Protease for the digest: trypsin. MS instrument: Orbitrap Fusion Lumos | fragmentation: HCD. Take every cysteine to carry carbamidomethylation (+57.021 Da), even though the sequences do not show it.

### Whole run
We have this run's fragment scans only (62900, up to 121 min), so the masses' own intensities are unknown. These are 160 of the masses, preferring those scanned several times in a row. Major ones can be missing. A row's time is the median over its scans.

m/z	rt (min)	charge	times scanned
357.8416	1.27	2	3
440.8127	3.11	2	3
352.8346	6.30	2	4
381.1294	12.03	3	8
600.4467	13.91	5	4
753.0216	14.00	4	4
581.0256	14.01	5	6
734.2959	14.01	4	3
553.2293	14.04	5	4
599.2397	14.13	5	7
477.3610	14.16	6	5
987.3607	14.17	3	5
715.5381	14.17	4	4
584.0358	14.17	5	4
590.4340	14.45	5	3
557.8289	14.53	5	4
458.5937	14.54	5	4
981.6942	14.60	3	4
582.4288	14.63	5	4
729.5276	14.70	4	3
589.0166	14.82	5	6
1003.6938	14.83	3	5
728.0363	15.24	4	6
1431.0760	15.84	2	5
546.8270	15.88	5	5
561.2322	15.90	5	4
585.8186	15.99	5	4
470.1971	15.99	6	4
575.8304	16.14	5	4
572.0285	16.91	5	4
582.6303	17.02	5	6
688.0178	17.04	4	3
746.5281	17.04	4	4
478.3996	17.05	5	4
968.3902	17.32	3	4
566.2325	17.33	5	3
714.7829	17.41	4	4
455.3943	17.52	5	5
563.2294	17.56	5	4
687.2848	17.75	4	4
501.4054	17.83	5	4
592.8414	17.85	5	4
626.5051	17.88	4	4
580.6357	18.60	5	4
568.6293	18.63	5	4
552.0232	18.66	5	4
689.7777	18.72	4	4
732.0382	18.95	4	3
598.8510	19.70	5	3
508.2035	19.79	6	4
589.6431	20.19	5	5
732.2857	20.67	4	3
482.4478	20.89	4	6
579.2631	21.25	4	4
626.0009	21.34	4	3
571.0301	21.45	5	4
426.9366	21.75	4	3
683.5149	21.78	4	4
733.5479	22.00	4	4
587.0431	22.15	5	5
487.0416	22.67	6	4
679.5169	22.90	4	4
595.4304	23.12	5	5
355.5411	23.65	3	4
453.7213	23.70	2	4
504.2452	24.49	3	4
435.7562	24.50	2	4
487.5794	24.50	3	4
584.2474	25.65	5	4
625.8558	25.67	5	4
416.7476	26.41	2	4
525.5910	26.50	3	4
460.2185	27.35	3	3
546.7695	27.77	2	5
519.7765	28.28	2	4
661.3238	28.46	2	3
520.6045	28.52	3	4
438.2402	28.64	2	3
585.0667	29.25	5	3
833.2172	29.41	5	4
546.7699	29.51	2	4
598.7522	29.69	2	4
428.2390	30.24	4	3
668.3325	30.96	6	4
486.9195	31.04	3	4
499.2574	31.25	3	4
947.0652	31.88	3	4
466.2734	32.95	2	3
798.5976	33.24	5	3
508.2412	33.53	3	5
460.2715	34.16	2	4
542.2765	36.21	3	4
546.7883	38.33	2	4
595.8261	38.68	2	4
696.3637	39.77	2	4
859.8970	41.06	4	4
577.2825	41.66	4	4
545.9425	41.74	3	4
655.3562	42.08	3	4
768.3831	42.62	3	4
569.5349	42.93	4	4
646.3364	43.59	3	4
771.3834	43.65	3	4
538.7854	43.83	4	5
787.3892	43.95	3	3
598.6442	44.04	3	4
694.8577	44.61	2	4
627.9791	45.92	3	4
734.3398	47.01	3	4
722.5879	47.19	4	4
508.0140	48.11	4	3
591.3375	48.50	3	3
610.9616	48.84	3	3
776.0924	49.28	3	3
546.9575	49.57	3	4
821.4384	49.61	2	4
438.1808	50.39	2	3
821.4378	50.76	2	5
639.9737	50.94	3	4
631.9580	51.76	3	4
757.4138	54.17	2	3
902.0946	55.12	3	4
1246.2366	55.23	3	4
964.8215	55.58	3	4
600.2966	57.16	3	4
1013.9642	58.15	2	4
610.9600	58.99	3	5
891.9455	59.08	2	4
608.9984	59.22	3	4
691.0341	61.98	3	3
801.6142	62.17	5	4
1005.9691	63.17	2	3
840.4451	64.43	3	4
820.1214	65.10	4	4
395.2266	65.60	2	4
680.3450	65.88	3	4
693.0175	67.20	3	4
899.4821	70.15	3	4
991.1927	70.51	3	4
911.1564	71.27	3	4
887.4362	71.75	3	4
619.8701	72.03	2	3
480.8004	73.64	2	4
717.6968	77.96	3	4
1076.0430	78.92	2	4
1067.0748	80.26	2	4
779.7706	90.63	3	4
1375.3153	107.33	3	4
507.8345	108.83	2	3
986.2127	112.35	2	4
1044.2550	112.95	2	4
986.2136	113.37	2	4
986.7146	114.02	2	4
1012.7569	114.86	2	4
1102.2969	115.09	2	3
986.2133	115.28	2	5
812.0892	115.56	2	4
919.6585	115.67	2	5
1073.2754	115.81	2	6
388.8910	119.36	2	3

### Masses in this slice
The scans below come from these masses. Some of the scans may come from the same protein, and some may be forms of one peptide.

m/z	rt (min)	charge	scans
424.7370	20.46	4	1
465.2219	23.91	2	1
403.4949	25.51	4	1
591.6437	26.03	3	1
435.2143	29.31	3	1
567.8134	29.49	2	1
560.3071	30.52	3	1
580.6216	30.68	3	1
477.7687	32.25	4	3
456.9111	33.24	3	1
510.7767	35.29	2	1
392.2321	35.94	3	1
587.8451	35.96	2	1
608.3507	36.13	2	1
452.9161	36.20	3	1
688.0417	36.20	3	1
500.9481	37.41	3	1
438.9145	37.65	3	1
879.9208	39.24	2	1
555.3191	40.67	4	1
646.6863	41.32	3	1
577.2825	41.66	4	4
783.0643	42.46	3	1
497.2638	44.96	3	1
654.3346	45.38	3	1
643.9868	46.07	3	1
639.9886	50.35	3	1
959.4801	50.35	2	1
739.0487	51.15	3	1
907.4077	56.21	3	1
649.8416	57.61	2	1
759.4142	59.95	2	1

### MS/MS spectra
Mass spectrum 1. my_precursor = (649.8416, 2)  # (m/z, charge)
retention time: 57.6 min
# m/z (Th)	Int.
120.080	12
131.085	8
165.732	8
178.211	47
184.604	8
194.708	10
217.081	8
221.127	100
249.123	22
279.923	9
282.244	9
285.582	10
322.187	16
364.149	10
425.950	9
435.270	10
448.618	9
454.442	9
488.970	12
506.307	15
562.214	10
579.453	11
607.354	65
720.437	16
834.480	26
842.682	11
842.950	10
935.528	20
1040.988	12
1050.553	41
Annotation: 322.19 y2 +FR | 435.27 y3 +I | 506.31 y4 +A | 607.35 y5 +T | 720.44 y6 +I | 834.48 y7 +N | 935.53 y8 +T | 1050.55 y9 +D | 249.12 b2 +TF | 364.15 b3 +D | 562.21 b5-NH3 | 221.13 a2 | 217.08 DT internal | 120.08 immonium F
Best hit: TFDTNITAIFR (prob. 0.99)

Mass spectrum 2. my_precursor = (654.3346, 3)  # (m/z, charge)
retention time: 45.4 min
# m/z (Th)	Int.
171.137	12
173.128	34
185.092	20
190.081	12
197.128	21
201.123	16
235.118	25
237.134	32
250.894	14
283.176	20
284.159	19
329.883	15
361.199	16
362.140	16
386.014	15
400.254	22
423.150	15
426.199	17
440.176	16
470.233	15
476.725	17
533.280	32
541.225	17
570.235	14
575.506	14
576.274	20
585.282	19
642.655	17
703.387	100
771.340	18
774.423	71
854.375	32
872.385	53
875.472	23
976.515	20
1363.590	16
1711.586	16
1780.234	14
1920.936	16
Annotation: 361.20 y2 +WR | 533.28 y4 +TA | 703.39 y6 +GL | 774.42 y7 +A | 875.47 y8 +T | 976.52 y9 +T | 771.34 b8 | 872.39 b9 +T | 854.38 b9-H2O | 585.28 b12-H2O 2+
Best hit: GFSHAEAATLTTAGLTAWR (prob. 0.90)

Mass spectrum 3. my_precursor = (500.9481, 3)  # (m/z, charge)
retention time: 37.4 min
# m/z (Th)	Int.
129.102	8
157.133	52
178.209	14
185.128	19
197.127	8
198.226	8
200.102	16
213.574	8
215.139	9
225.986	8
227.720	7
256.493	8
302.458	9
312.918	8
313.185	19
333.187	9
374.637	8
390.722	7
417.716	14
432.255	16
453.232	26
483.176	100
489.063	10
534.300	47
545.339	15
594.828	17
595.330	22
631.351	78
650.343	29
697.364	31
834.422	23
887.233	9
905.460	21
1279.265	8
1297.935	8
Annotation: 534.30 y4 | 697.36 y5 +Y | 834.42 y6 +H | 417.72 y6 2+ | 905.46 y7 +A | 453.23 y7 2+ | 594.83 y10 2+ +ALV | 185.13 b2 +AL | 313.19 b3 +Q | 650.34 y11-NH3 2+ | 157.13 a2 | 197.13 PV internal | 200.10 QA internal | 595.33 y10 2+ 13C
Best hit: ALQALVAHYPVYR (prob. 0.99)

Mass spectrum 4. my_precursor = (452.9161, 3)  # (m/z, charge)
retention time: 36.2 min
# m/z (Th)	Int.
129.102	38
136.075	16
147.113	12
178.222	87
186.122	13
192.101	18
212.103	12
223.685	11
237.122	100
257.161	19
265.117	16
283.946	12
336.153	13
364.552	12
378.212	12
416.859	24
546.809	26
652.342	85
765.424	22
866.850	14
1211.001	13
Annotation: 147.11 y1 +K | 652.34 y6 | 765.42 y7 +I | 546.81 y11 2+ | 265.12 b2 +TY | 336.15 b3 +A | 129.10 y1-H2O | 237.12 a2 | 186.12 GK internal | 212.10 PGG internal | 257.16 AGK internal | 136.08 immonium Y
Best hit: TYAAGKIPGGFFK (prob. 0.90)

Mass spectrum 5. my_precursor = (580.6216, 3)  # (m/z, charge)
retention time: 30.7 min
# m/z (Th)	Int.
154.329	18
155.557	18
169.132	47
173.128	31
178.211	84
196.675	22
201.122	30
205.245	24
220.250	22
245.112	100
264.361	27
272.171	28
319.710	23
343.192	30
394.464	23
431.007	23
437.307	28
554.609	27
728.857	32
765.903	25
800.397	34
Annotation: 272.17 y2 +PR | 343.19 y5 2+ +LHY | 800.40 y6 +D | 728.86 y11 2+ | 169.13 a2
Best hit: PVSHDLYQDLHYPR (prob. 0.90)

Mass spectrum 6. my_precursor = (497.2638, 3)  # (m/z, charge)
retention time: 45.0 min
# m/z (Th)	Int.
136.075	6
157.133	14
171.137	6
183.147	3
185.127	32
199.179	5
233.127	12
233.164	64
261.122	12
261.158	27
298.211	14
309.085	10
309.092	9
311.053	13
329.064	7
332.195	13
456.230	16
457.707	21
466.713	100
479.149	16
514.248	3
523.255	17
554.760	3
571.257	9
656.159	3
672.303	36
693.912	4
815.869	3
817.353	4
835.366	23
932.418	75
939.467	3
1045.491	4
Annotation: 456.23 y4 | 571.26 y5 +D | 672.30 y6 +T | 835.37 y7 +Y | 932.42 y8 +P | 466.71 y8 2+ | 523.26 y9 2+ +L | 261.16 b2 +FL | 332.20 b3 +A | 817.35 y7-H2O | 457.71 y8-H2O 2+ | 514.25 y9-H2O 2+ | 233.16 a2 | 157.13 LA-CO internal | 185.13 LA internal | 233.13 PY-CO internal | 261.12 PY internal | 298.21 LAL internal | 136.08 immonium Y
Best hit: FLALLPYTDSHGR (prob. 0.99)

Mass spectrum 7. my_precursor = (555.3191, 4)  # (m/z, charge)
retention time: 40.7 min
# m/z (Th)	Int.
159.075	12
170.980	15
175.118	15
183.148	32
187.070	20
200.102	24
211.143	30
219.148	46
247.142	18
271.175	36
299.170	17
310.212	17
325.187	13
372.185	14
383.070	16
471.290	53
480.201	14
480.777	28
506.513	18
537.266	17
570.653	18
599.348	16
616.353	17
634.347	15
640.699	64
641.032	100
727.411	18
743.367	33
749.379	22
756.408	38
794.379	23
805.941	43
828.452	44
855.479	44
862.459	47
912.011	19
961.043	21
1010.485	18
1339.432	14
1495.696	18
Annotation: 175.12 y1 +R | 743.37 y7 | 372.19 y7 2+ | 756.41 y14 2+ | 805.94 y15 2+ +V | 855.48 y16 2+ +V | 570.65 y16 3+ | 912.01 y17 2+ +L | 640.70 y18 3+ +P | 200.10 b3 +AAG | 299.17 b4 +V | 271.18 a4 | 310.21 VPL internal | 325.19 AGVP internal | 641.03 y18 3+ 13C
Best hit: AAGVPLVVAVNKIDKPGADLDR (prob. 0.90)

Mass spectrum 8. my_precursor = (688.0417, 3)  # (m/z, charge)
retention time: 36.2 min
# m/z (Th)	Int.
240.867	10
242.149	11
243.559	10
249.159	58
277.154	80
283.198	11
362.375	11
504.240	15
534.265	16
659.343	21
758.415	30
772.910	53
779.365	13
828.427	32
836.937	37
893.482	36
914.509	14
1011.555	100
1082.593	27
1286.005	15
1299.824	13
Annotation: 659.34 y5 | 758.42 y6 +V | 914.51 y8 +GV | 1011.56 y9 +P | 1082.59 y10 +A | 772.91 y15 2+ | 836.94 y16 2+ +Q | 893.48 y17 2+ +L | 277.15 b2 +LY | 828.43 y16-NH3 2+ | 249.16 a2 | 242.15 LQ internal
Best hit: LYLQGGYGKAPGVVNEQLR (prob. 0.90)

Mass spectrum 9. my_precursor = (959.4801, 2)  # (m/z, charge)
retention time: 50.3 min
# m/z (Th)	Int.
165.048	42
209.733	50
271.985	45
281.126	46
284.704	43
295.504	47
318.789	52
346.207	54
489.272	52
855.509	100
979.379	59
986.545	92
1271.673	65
Annotation: 489.27 y5 | 855.51 y9 | 986.55 y10 +M | 1271.67 y13 +GLD
Best hit: IGAGTSCGLDMGPLVTAAAR (prob. 0.60); alternatively another sequence or form (prob. 0.40)

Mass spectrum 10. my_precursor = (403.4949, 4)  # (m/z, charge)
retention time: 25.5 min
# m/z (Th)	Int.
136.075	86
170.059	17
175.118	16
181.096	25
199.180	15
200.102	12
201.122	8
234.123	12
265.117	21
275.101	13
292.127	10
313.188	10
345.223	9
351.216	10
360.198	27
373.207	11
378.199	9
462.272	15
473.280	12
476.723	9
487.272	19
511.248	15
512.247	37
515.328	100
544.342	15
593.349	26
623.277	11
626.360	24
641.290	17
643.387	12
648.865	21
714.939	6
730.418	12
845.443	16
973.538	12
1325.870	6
Annotation: 175.12 y1 +R | 360.20 y3 +GQ | 473.28 y4 +I | 730.42 y6 +KD(+14.02) | 845.44 y7 +D | 973.54 y8 +K | 487.27 y8 2+ | 593.35 y10 2+ +LV | 648.87 y11-NH3 2+ | 199.18 a2 | 313.19 LAQ internal
Best hit: ILAQLVKDKD(+14.02)IGQR (prob. 0.55); alternatively ILAQLVKDK(+14.02)DIGQR (prob. 0.25); alternatively another sequence or form (prob. 0.20)

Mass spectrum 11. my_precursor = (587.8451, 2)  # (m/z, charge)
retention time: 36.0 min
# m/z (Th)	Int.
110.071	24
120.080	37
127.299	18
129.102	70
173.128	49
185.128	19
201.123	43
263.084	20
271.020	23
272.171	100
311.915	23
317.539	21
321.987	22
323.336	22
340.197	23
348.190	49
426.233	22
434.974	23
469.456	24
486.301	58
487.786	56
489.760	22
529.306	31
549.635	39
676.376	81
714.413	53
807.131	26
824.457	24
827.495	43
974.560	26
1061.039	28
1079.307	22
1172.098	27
Annotation: 486.30 y4 | 714.41 y6 +ID | 827.50 y7 +I | 974.56 y8 +F | 487.79 y8 2+ | 201.12 b2 +SL | 348.19 b3 +F | 129.10 y1-H2O | 173.13 a2 | 340.20 PNK internal | 120.08 immonium F
Best hit: SLFIIDPNKK (prob. 0.90)

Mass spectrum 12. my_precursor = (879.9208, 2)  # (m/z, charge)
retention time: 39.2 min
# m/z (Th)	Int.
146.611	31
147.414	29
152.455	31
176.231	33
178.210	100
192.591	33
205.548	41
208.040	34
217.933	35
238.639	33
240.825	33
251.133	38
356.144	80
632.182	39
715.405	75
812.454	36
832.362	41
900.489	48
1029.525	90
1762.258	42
Annotation: 715.41 y7 | 900.49 y9 +AN | 1029.53 y10 +E | 356.14 PEE internal
Best hit: CTPEELEANPATALSR (prob. 0.60); alternatively another sequence or form (prob. 0.40)

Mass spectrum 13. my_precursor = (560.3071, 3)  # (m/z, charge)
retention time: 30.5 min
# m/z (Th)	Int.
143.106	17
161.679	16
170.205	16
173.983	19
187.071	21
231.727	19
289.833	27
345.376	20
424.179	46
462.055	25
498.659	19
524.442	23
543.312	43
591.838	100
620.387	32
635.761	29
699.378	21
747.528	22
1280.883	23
Annotation: 620.39 y5 | 543.31 y9 2+ | 591.84 y10 2+ +P | 699.38 y12 2+ +TN
Best hit: (-17.03)-QAVTNPHNTLFAVKR (prob. 0.90)

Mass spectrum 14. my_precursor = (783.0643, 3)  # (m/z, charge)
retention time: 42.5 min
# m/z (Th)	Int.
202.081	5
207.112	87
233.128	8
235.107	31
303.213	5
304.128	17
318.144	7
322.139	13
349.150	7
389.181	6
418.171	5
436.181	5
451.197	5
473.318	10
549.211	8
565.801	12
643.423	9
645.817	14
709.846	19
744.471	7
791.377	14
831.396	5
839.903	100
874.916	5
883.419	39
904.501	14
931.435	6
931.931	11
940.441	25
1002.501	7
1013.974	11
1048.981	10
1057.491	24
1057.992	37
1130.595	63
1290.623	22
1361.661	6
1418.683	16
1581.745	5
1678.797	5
Annotation: no assignments
Best hit: unassigned

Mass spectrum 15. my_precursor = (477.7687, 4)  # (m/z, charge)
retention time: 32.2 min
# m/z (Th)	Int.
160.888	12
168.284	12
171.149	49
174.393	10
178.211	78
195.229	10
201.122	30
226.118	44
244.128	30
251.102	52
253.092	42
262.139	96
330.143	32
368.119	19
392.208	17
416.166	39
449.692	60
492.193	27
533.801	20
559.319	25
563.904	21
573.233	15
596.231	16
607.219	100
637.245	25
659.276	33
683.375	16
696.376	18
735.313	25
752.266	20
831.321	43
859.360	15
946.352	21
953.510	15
Annotation: 559.32 y6 | 696.38 y7 +H | 392.21 y8 2+ +S | 953.51 y10 +GL | 533.80 y11 2+ +L | 683.38 y14 2+ +LAD | 201.12 y2-NH3 | 171.15 a2
Best hit: VVDKTLADLGLSHAGNVAK (prob. 0.90)

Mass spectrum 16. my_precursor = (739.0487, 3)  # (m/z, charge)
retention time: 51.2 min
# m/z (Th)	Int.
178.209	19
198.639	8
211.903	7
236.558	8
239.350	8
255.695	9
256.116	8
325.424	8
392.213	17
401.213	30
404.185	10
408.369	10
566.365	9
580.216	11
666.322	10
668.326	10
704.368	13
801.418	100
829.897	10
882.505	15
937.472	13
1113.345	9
Annotation: 704.37 y7 | 801.42 y8 +P | 401.21 y8 2+ | 882.51 b10 | 392.21 y8-H2O 2+
Best hit: ALAGLANGTLVCCLPGSTNAVR (prob. 0.60); alternatively another sequence or form (prob. 0.40)

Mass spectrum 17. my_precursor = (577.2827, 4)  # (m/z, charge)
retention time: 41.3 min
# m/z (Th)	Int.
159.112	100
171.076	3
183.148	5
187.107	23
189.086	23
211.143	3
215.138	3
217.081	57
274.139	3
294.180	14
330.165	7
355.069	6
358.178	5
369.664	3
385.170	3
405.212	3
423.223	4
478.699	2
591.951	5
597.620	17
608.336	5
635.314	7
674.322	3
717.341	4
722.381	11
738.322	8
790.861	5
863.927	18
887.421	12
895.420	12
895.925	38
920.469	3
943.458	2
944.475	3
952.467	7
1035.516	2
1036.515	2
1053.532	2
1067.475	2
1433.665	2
Annotation: no assignments
Best hit: unknown

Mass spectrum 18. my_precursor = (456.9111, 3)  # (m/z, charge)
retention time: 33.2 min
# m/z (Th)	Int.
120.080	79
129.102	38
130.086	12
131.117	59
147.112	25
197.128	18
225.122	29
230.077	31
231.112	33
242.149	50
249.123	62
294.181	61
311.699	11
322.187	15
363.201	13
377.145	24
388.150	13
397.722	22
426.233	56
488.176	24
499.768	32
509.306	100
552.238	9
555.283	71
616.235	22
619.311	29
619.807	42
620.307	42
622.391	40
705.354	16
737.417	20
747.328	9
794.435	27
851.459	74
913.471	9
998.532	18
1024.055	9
Annotation: 147.11 y1 +K | 294.18 y2 +F | 509.31 y4 +SK | 622.39 y5 +I | 311.70 y5 2+ | 737.42 y6 +D | 794.44 y7 +G | 397.72 y7 2+ | 851.46 y8 +G | 426.23 y8 2+ | 998.53 y9 +F | 499.77 y9 2+ | 242.15 b2 +LQ | 747.33 b7 | 129.10 y1-H2O | 130.09 y1-NH3 | 555.28 y10-H2O 2+ | 619.31 y11-H2O 2+ | 619.81 y11-NH3 2+ | 225.12 b2-NH3 | 230.08 GGD internal | 363.20 SKF internal | 377.15 FGGD internal | 120.08 immonium F | 620.31 y11-NH3 2+ 13C
Best hit: LQEFGGDISKFK (prob. 0.99)

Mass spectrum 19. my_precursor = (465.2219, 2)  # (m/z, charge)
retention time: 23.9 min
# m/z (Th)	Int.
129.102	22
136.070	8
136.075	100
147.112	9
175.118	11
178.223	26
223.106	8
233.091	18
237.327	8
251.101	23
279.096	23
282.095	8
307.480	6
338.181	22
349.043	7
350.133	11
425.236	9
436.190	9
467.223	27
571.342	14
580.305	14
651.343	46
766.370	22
Annotation: 175.12 y1 +R | 338.18 y2 +Y | 467.22 y3 +E | 580.31 y4 +I | 651.34 y5 +A | 766.37 y6 +D | 279.10 b2 +YD | 350.13 b3 +A | 251.10 a2 | 136.08 immonium Y
Best hit: YDAIEYR (prob. 0.99)

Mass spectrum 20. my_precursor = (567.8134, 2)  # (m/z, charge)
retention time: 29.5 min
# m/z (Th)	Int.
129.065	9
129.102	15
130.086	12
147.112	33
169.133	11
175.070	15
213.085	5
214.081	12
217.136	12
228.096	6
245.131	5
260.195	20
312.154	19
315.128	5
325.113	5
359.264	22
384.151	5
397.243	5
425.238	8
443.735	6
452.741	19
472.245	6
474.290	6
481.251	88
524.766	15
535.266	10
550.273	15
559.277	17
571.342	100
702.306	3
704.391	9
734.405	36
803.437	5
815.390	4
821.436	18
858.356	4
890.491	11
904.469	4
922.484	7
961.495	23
Annotation: 147.11 y1 +K | 704.39 y7 | 890.49 y9 +SV | 245.13 b2 +LM | 129.10 y1-H2O | 130.09 y1-NH3 | 217.14 a2
Best hit: LMSVIQGATSK (prob. 0.55); alternatively another sequence or form (prob. 0.45)

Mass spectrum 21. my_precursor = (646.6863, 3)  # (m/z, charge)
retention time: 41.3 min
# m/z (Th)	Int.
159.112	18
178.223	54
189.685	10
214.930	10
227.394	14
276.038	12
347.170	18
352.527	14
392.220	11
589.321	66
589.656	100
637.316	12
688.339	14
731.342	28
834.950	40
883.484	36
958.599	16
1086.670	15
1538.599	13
Annotation: 958.60 y9 | 1086.67 y10 +Q | 834.95 y16 2+ | 883.48 y17 2+ +P | 589.32 y17 3+ | 589.66 y17 3+ 13C
Best hit: TAPGGYPHAQSLQLGSLIK (prob. 0.60); alternatively another sequence or form (prob. 0.40)

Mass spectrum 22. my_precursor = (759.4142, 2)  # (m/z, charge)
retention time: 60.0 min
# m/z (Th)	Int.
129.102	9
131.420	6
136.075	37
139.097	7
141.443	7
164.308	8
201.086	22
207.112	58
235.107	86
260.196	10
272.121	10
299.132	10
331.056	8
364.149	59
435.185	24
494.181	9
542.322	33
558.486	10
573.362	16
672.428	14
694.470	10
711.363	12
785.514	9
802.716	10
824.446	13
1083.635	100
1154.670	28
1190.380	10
Annotation: 573.36 y5 | 672.43 y6 +V | 785.51 y7 +I | 1083.64 y10 +PSN | 542.32 y10 2+ | 1154.67 y11 +A | 235.11 b2 +YA | 364.15 b3 +E | 435.19 b4 +A | 129.10 y1-H2O | 207.11 a2 | 201.09 AE internal | 272.12 AEA internal | 299.13 PSN internal | 136.08 immonium Y
Best hit: YAEAPSNIVE(+14.02)ALVK (prob. 0.25); alternatively YAEAPSNIVEALVK(+14.02) (prob. 0.05); alternatively another sequence or form (prob. 0.70)

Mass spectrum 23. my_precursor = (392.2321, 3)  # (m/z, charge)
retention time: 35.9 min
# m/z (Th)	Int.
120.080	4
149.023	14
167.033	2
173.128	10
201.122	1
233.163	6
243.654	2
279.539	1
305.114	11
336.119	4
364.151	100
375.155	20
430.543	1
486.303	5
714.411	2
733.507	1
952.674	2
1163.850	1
Same neutral mass as scan 11, at another charge and at about the same time. Shared peaks include that scan's b2, y4 and y6.
Annotation: 486.30 y4 | 243.65 y4 2+ | 714.41 y6 +ID | 201.12 b2 +SL | 173.13 a2 | 120.08 immonium F
Best hit: SLFIIDPNKK (prob. 0.90)

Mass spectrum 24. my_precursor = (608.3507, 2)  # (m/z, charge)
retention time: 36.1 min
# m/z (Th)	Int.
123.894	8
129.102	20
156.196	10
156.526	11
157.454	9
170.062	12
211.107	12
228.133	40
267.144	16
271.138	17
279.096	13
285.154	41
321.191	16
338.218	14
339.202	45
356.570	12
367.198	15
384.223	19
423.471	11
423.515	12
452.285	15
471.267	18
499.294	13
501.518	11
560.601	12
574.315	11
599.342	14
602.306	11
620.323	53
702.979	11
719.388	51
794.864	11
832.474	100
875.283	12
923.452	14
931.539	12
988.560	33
Annotation: 620.32 y6 | 719.39 y7 +V | 832.47 y8 +L | 931.54 y9 +V | 988.56 y10 +G | 228.13 b2 +LN | 285.15 b3 +G | 384.22 b4 +V | 129.10 y1-H2O | 602.31 y6-H2O | 211.11 b2-NH3 | 267.14 b3-H2O | 367.20 b4-NH3 | 599.34 precursor-H2O 2+ | 271.14 NGV internal
Best hit: LNGVLVSVETGK (prob. 0.90)

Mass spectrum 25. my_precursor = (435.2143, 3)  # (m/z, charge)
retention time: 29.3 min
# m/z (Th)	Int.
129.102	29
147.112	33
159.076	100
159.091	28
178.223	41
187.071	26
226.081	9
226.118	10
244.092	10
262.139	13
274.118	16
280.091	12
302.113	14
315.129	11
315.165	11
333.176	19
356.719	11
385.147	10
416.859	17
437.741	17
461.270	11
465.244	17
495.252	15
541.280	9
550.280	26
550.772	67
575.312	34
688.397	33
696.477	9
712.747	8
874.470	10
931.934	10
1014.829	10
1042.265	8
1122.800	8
Annotation: 147.11 y1 +K | 262.14 y2 +D | 333.18 y3 +A | 461.27 y4 +K | 575.31 y5 +N | 688.40 y6 +L | 874.47 y7 +W | 437.74 y7 2+ | 495.25 y8 2+ +D | 187.07 b2 +DA | 315.13 b3 +Q | 129.10 y1-H2O | 315.17 y3-H2O | 550.28 y9-H2O 2+ | 550.77 y9-NH3 2+ | 159.08 a2 | 244.09 QD internal | 274.12 DW-CO internal | 302.11 DW internal | 159.09 immonium W
Best hit: DAQDWLNKADK (prob. 0.99)

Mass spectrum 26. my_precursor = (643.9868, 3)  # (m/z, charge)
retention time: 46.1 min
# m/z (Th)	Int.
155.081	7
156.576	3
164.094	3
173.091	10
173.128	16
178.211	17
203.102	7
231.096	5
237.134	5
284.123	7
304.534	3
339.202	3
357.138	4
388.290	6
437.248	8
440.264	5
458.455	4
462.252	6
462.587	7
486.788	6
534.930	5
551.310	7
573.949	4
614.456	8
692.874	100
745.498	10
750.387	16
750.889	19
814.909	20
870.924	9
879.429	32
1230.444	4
Annotation: 486.79 y8 2+ | 551.31 y9 2+ +E | 692.87 y11 2+ +PW | 750.39 y12 2+ +D | 814.91 y13 2+ +E | 879.43 y14 2+ +E | 173.09 b2 +AT | 870.92 y14-NH3 2+ | 155.08 b2-H2O | 284.12 b3-H2O | 203.10 TE-CO internal | 231.10 TE internal | 750.89 y12 2+ 13C
Best hit: ATEEDPWEAVNRPIFR (prob. 0.90)

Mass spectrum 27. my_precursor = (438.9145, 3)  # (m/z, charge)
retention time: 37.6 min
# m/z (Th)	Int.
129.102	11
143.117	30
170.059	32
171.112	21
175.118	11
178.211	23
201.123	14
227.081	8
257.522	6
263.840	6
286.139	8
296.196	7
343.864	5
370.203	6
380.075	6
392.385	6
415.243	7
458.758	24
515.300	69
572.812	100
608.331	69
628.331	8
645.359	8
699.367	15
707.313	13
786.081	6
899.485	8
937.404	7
Annotation: 175.12 y1 +R | 645.36 y5 | 415.24 y7 2+ +LA | 458.76 y8 2+ +S | 515.30 y9 2+ +I | 572.81 y10 2+ +D | 608.33 y11 2+ +A | 171.11 b2 +VA | 286.14 b3 +D | 628.33 y5-NH3 | 699.37 y6-NH3 | 899.49 y8-NH3 | 143.12 a2 | 201.12 IS internal
Best hit: VADISLAAWGRR (prob. 0.99)

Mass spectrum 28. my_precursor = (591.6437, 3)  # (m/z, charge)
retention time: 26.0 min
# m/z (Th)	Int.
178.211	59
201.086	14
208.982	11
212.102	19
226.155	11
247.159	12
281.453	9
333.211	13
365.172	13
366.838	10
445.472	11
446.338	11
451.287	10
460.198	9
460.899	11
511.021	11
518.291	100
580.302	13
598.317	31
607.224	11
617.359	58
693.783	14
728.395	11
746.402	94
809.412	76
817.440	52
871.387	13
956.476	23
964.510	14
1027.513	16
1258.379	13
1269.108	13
Annotation: 333.21 y3 +SVK | 518.29 y5 +GQ | 617.36 y6 +V | 746.40 y7 +E | 817.44 y8 +A | 964.51 y9 +F | 226.16 b2 +KP | 598.32 b6 | 809.41 b8 +PN | 956.48 b9 +F | 1027.51 b10 +A | 728.40 y7-H2O | 580.30 b6-H2O | 201.09 AE internal | 212.10 PN internal
Best hit: KPSPTSPNFAEVGQSVK (prob. 0.99)

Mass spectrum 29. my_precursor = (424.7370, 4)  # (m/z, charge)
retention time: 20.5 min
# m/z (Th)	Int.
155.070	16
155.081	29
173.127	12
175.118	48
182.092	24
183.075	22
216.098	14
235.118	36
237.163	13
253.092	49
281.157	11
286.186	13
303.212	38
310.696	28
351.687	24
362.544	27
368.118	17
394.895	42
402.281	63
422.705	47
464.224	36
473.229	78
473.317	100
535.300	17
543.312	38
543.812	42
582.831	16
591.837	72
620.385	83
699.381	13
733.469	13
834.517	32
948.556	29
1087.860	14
Compared with scan 13, the neutral mass is about 17.02 Da heavier. Shared peaks include that scan's y5, y9 2+, y10 2+ and y12 2+.
Annotation: 175.12 y1 +R | 303.21 y2 +K | 402.28 y3 +V | 473.32 y4 +A | 237.16 y4 2+ | 620.39 y5 +F | 310.70 y5 2+ | 733.47 y6 +L | 834.52 y7 +T | 948.56 y8 +N | 543.31 y9 2+ +H | 362.54 y9 3+ | 591.84 y10 2+ +P | 394.90 y10 3+ | 699.38 y12 2+ +TN | 286.19 y2-NH3 | 582.83 y10-H2O 2+ | 182.09 b2-H2O | 183.08 b2-NH3 | 281.16 b3-H2O | 422.71 b8-H2O 2+ | 473.23 b9-H2O 2+ | 216.10 TN internal | 235.12 PH internal | 543.81 y9 2+ 13C
Best hit: QAVTNPHNTLFAVKR (prob. 0.99)

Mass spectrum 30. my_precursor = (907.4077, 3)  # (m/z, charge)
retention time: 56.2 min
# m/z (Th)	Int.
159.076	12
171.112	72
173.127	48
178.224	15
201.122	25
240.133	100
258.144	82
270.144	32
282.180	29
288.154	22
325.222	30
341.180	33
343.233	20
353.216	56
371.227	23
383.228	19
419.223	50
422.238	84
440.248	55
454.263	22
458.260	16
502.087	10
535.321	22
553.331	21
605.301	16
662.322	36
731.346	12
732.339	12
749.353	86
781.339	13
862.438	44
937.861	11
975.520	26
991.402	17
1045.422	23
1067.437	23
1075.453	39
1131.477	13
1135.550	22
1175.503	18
Annotation: no assignments
Best hit: unknown

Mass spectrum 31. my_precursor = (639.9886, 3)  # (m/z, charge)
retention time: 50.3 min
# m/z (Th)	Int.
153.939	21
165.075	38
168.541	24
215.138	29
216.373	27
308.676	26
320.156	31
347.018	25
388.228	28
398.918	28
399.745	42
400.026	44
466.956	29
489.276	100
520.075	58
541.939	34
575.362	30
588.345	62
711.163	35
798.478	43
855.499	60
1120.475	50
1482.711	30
Annotation: 388.23 y4 | 489.28 y5 +T | 588.35 y6 +V | 798.48 y8 +PL | 399.75 y8 2+ | 855.50 y9 +G | 1120.48 b12
Best hit: IGAGTSCGLDMGPLVTAAAR (prob. 0.90)

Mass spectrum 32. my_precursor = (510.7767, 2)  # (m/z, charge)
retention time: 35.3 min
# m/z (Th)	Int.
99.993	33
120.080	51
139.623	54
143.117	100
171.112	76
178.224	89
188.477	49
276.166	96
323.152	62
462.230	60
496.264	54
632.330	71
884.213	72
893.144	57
Annotation: 276.17 y2 +TR | 462.23 y4 +AD | 632.33 y6 +AV | 171.11 b2 +GI | 143.12 a2 | 120.08 immonium F
Best hit: GIAFAVADTR (prob. 0.90)

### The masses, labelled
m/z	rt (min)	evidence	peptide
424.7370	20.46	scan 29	QAVTNPHNTLFAVKR
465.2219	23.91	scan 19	YDAIEYR
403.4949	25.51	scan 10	ILAQLVKDKD(+14.02)IGQR (site uncertain)
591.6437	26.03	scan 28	KPSPTSPNFAEVGQSVK
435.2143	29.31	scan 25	DAQDWLNKADK
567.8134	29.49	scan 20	LMSVIQGATSK (uncertain)
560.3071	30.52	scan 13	(-17.03)-QAVTNPHNTLFAVKR
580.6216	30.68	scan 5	PVSHDLYQDLHYPR
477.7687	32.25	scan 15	VVDKTLADLGLSHAGNVAK
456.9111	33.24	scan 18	LQEFGGDISKFK
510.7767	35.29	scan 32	GIAFAVADTR
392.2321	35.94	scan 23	SLFIIDPNKK
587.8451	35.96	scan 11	SLFIIDPNKK
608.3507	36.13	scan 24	LNGVLVSVETGK
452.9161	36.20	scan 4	TYAAGKIPGGFFK
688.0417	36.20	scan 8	LYLQGGYGKAPGVVNEQLR
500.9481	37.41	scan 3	ALQALVAHYPVYR
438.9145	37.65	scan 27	VADISLAAWGRR
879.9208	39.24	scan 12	CTPEELEANPATALSR (uncertain)
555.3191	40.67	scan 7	AAGVPLVVAVNKIDKPGADLDR
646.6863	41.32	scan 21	TAPGGYPHAQSLQLGSLIK (uncertain)
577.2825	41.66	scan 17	not assigned
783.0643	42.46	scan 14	not assigned
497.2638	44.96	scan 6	FLALLPYTDSHGR
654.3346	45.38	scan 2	GFSHAEAATLTTAGLTAWR
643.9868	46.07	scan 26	ATEEDPWEAVNRPIFR
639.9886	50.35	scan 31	IGAGTSCGLDMGPLVTAAAR
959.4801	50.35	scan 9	IGAGTSCGLDMGPLVTAAAR (uncertain)
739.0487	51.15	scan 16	ALAGLANGTLVCCLPGSTNAVR (uncertain)
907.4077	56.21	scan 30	not assigned
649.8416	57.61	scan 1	TFDTNITAIFR
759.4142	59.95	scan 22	YAEAPSNIVE(+14.02)ALVK (only a guess)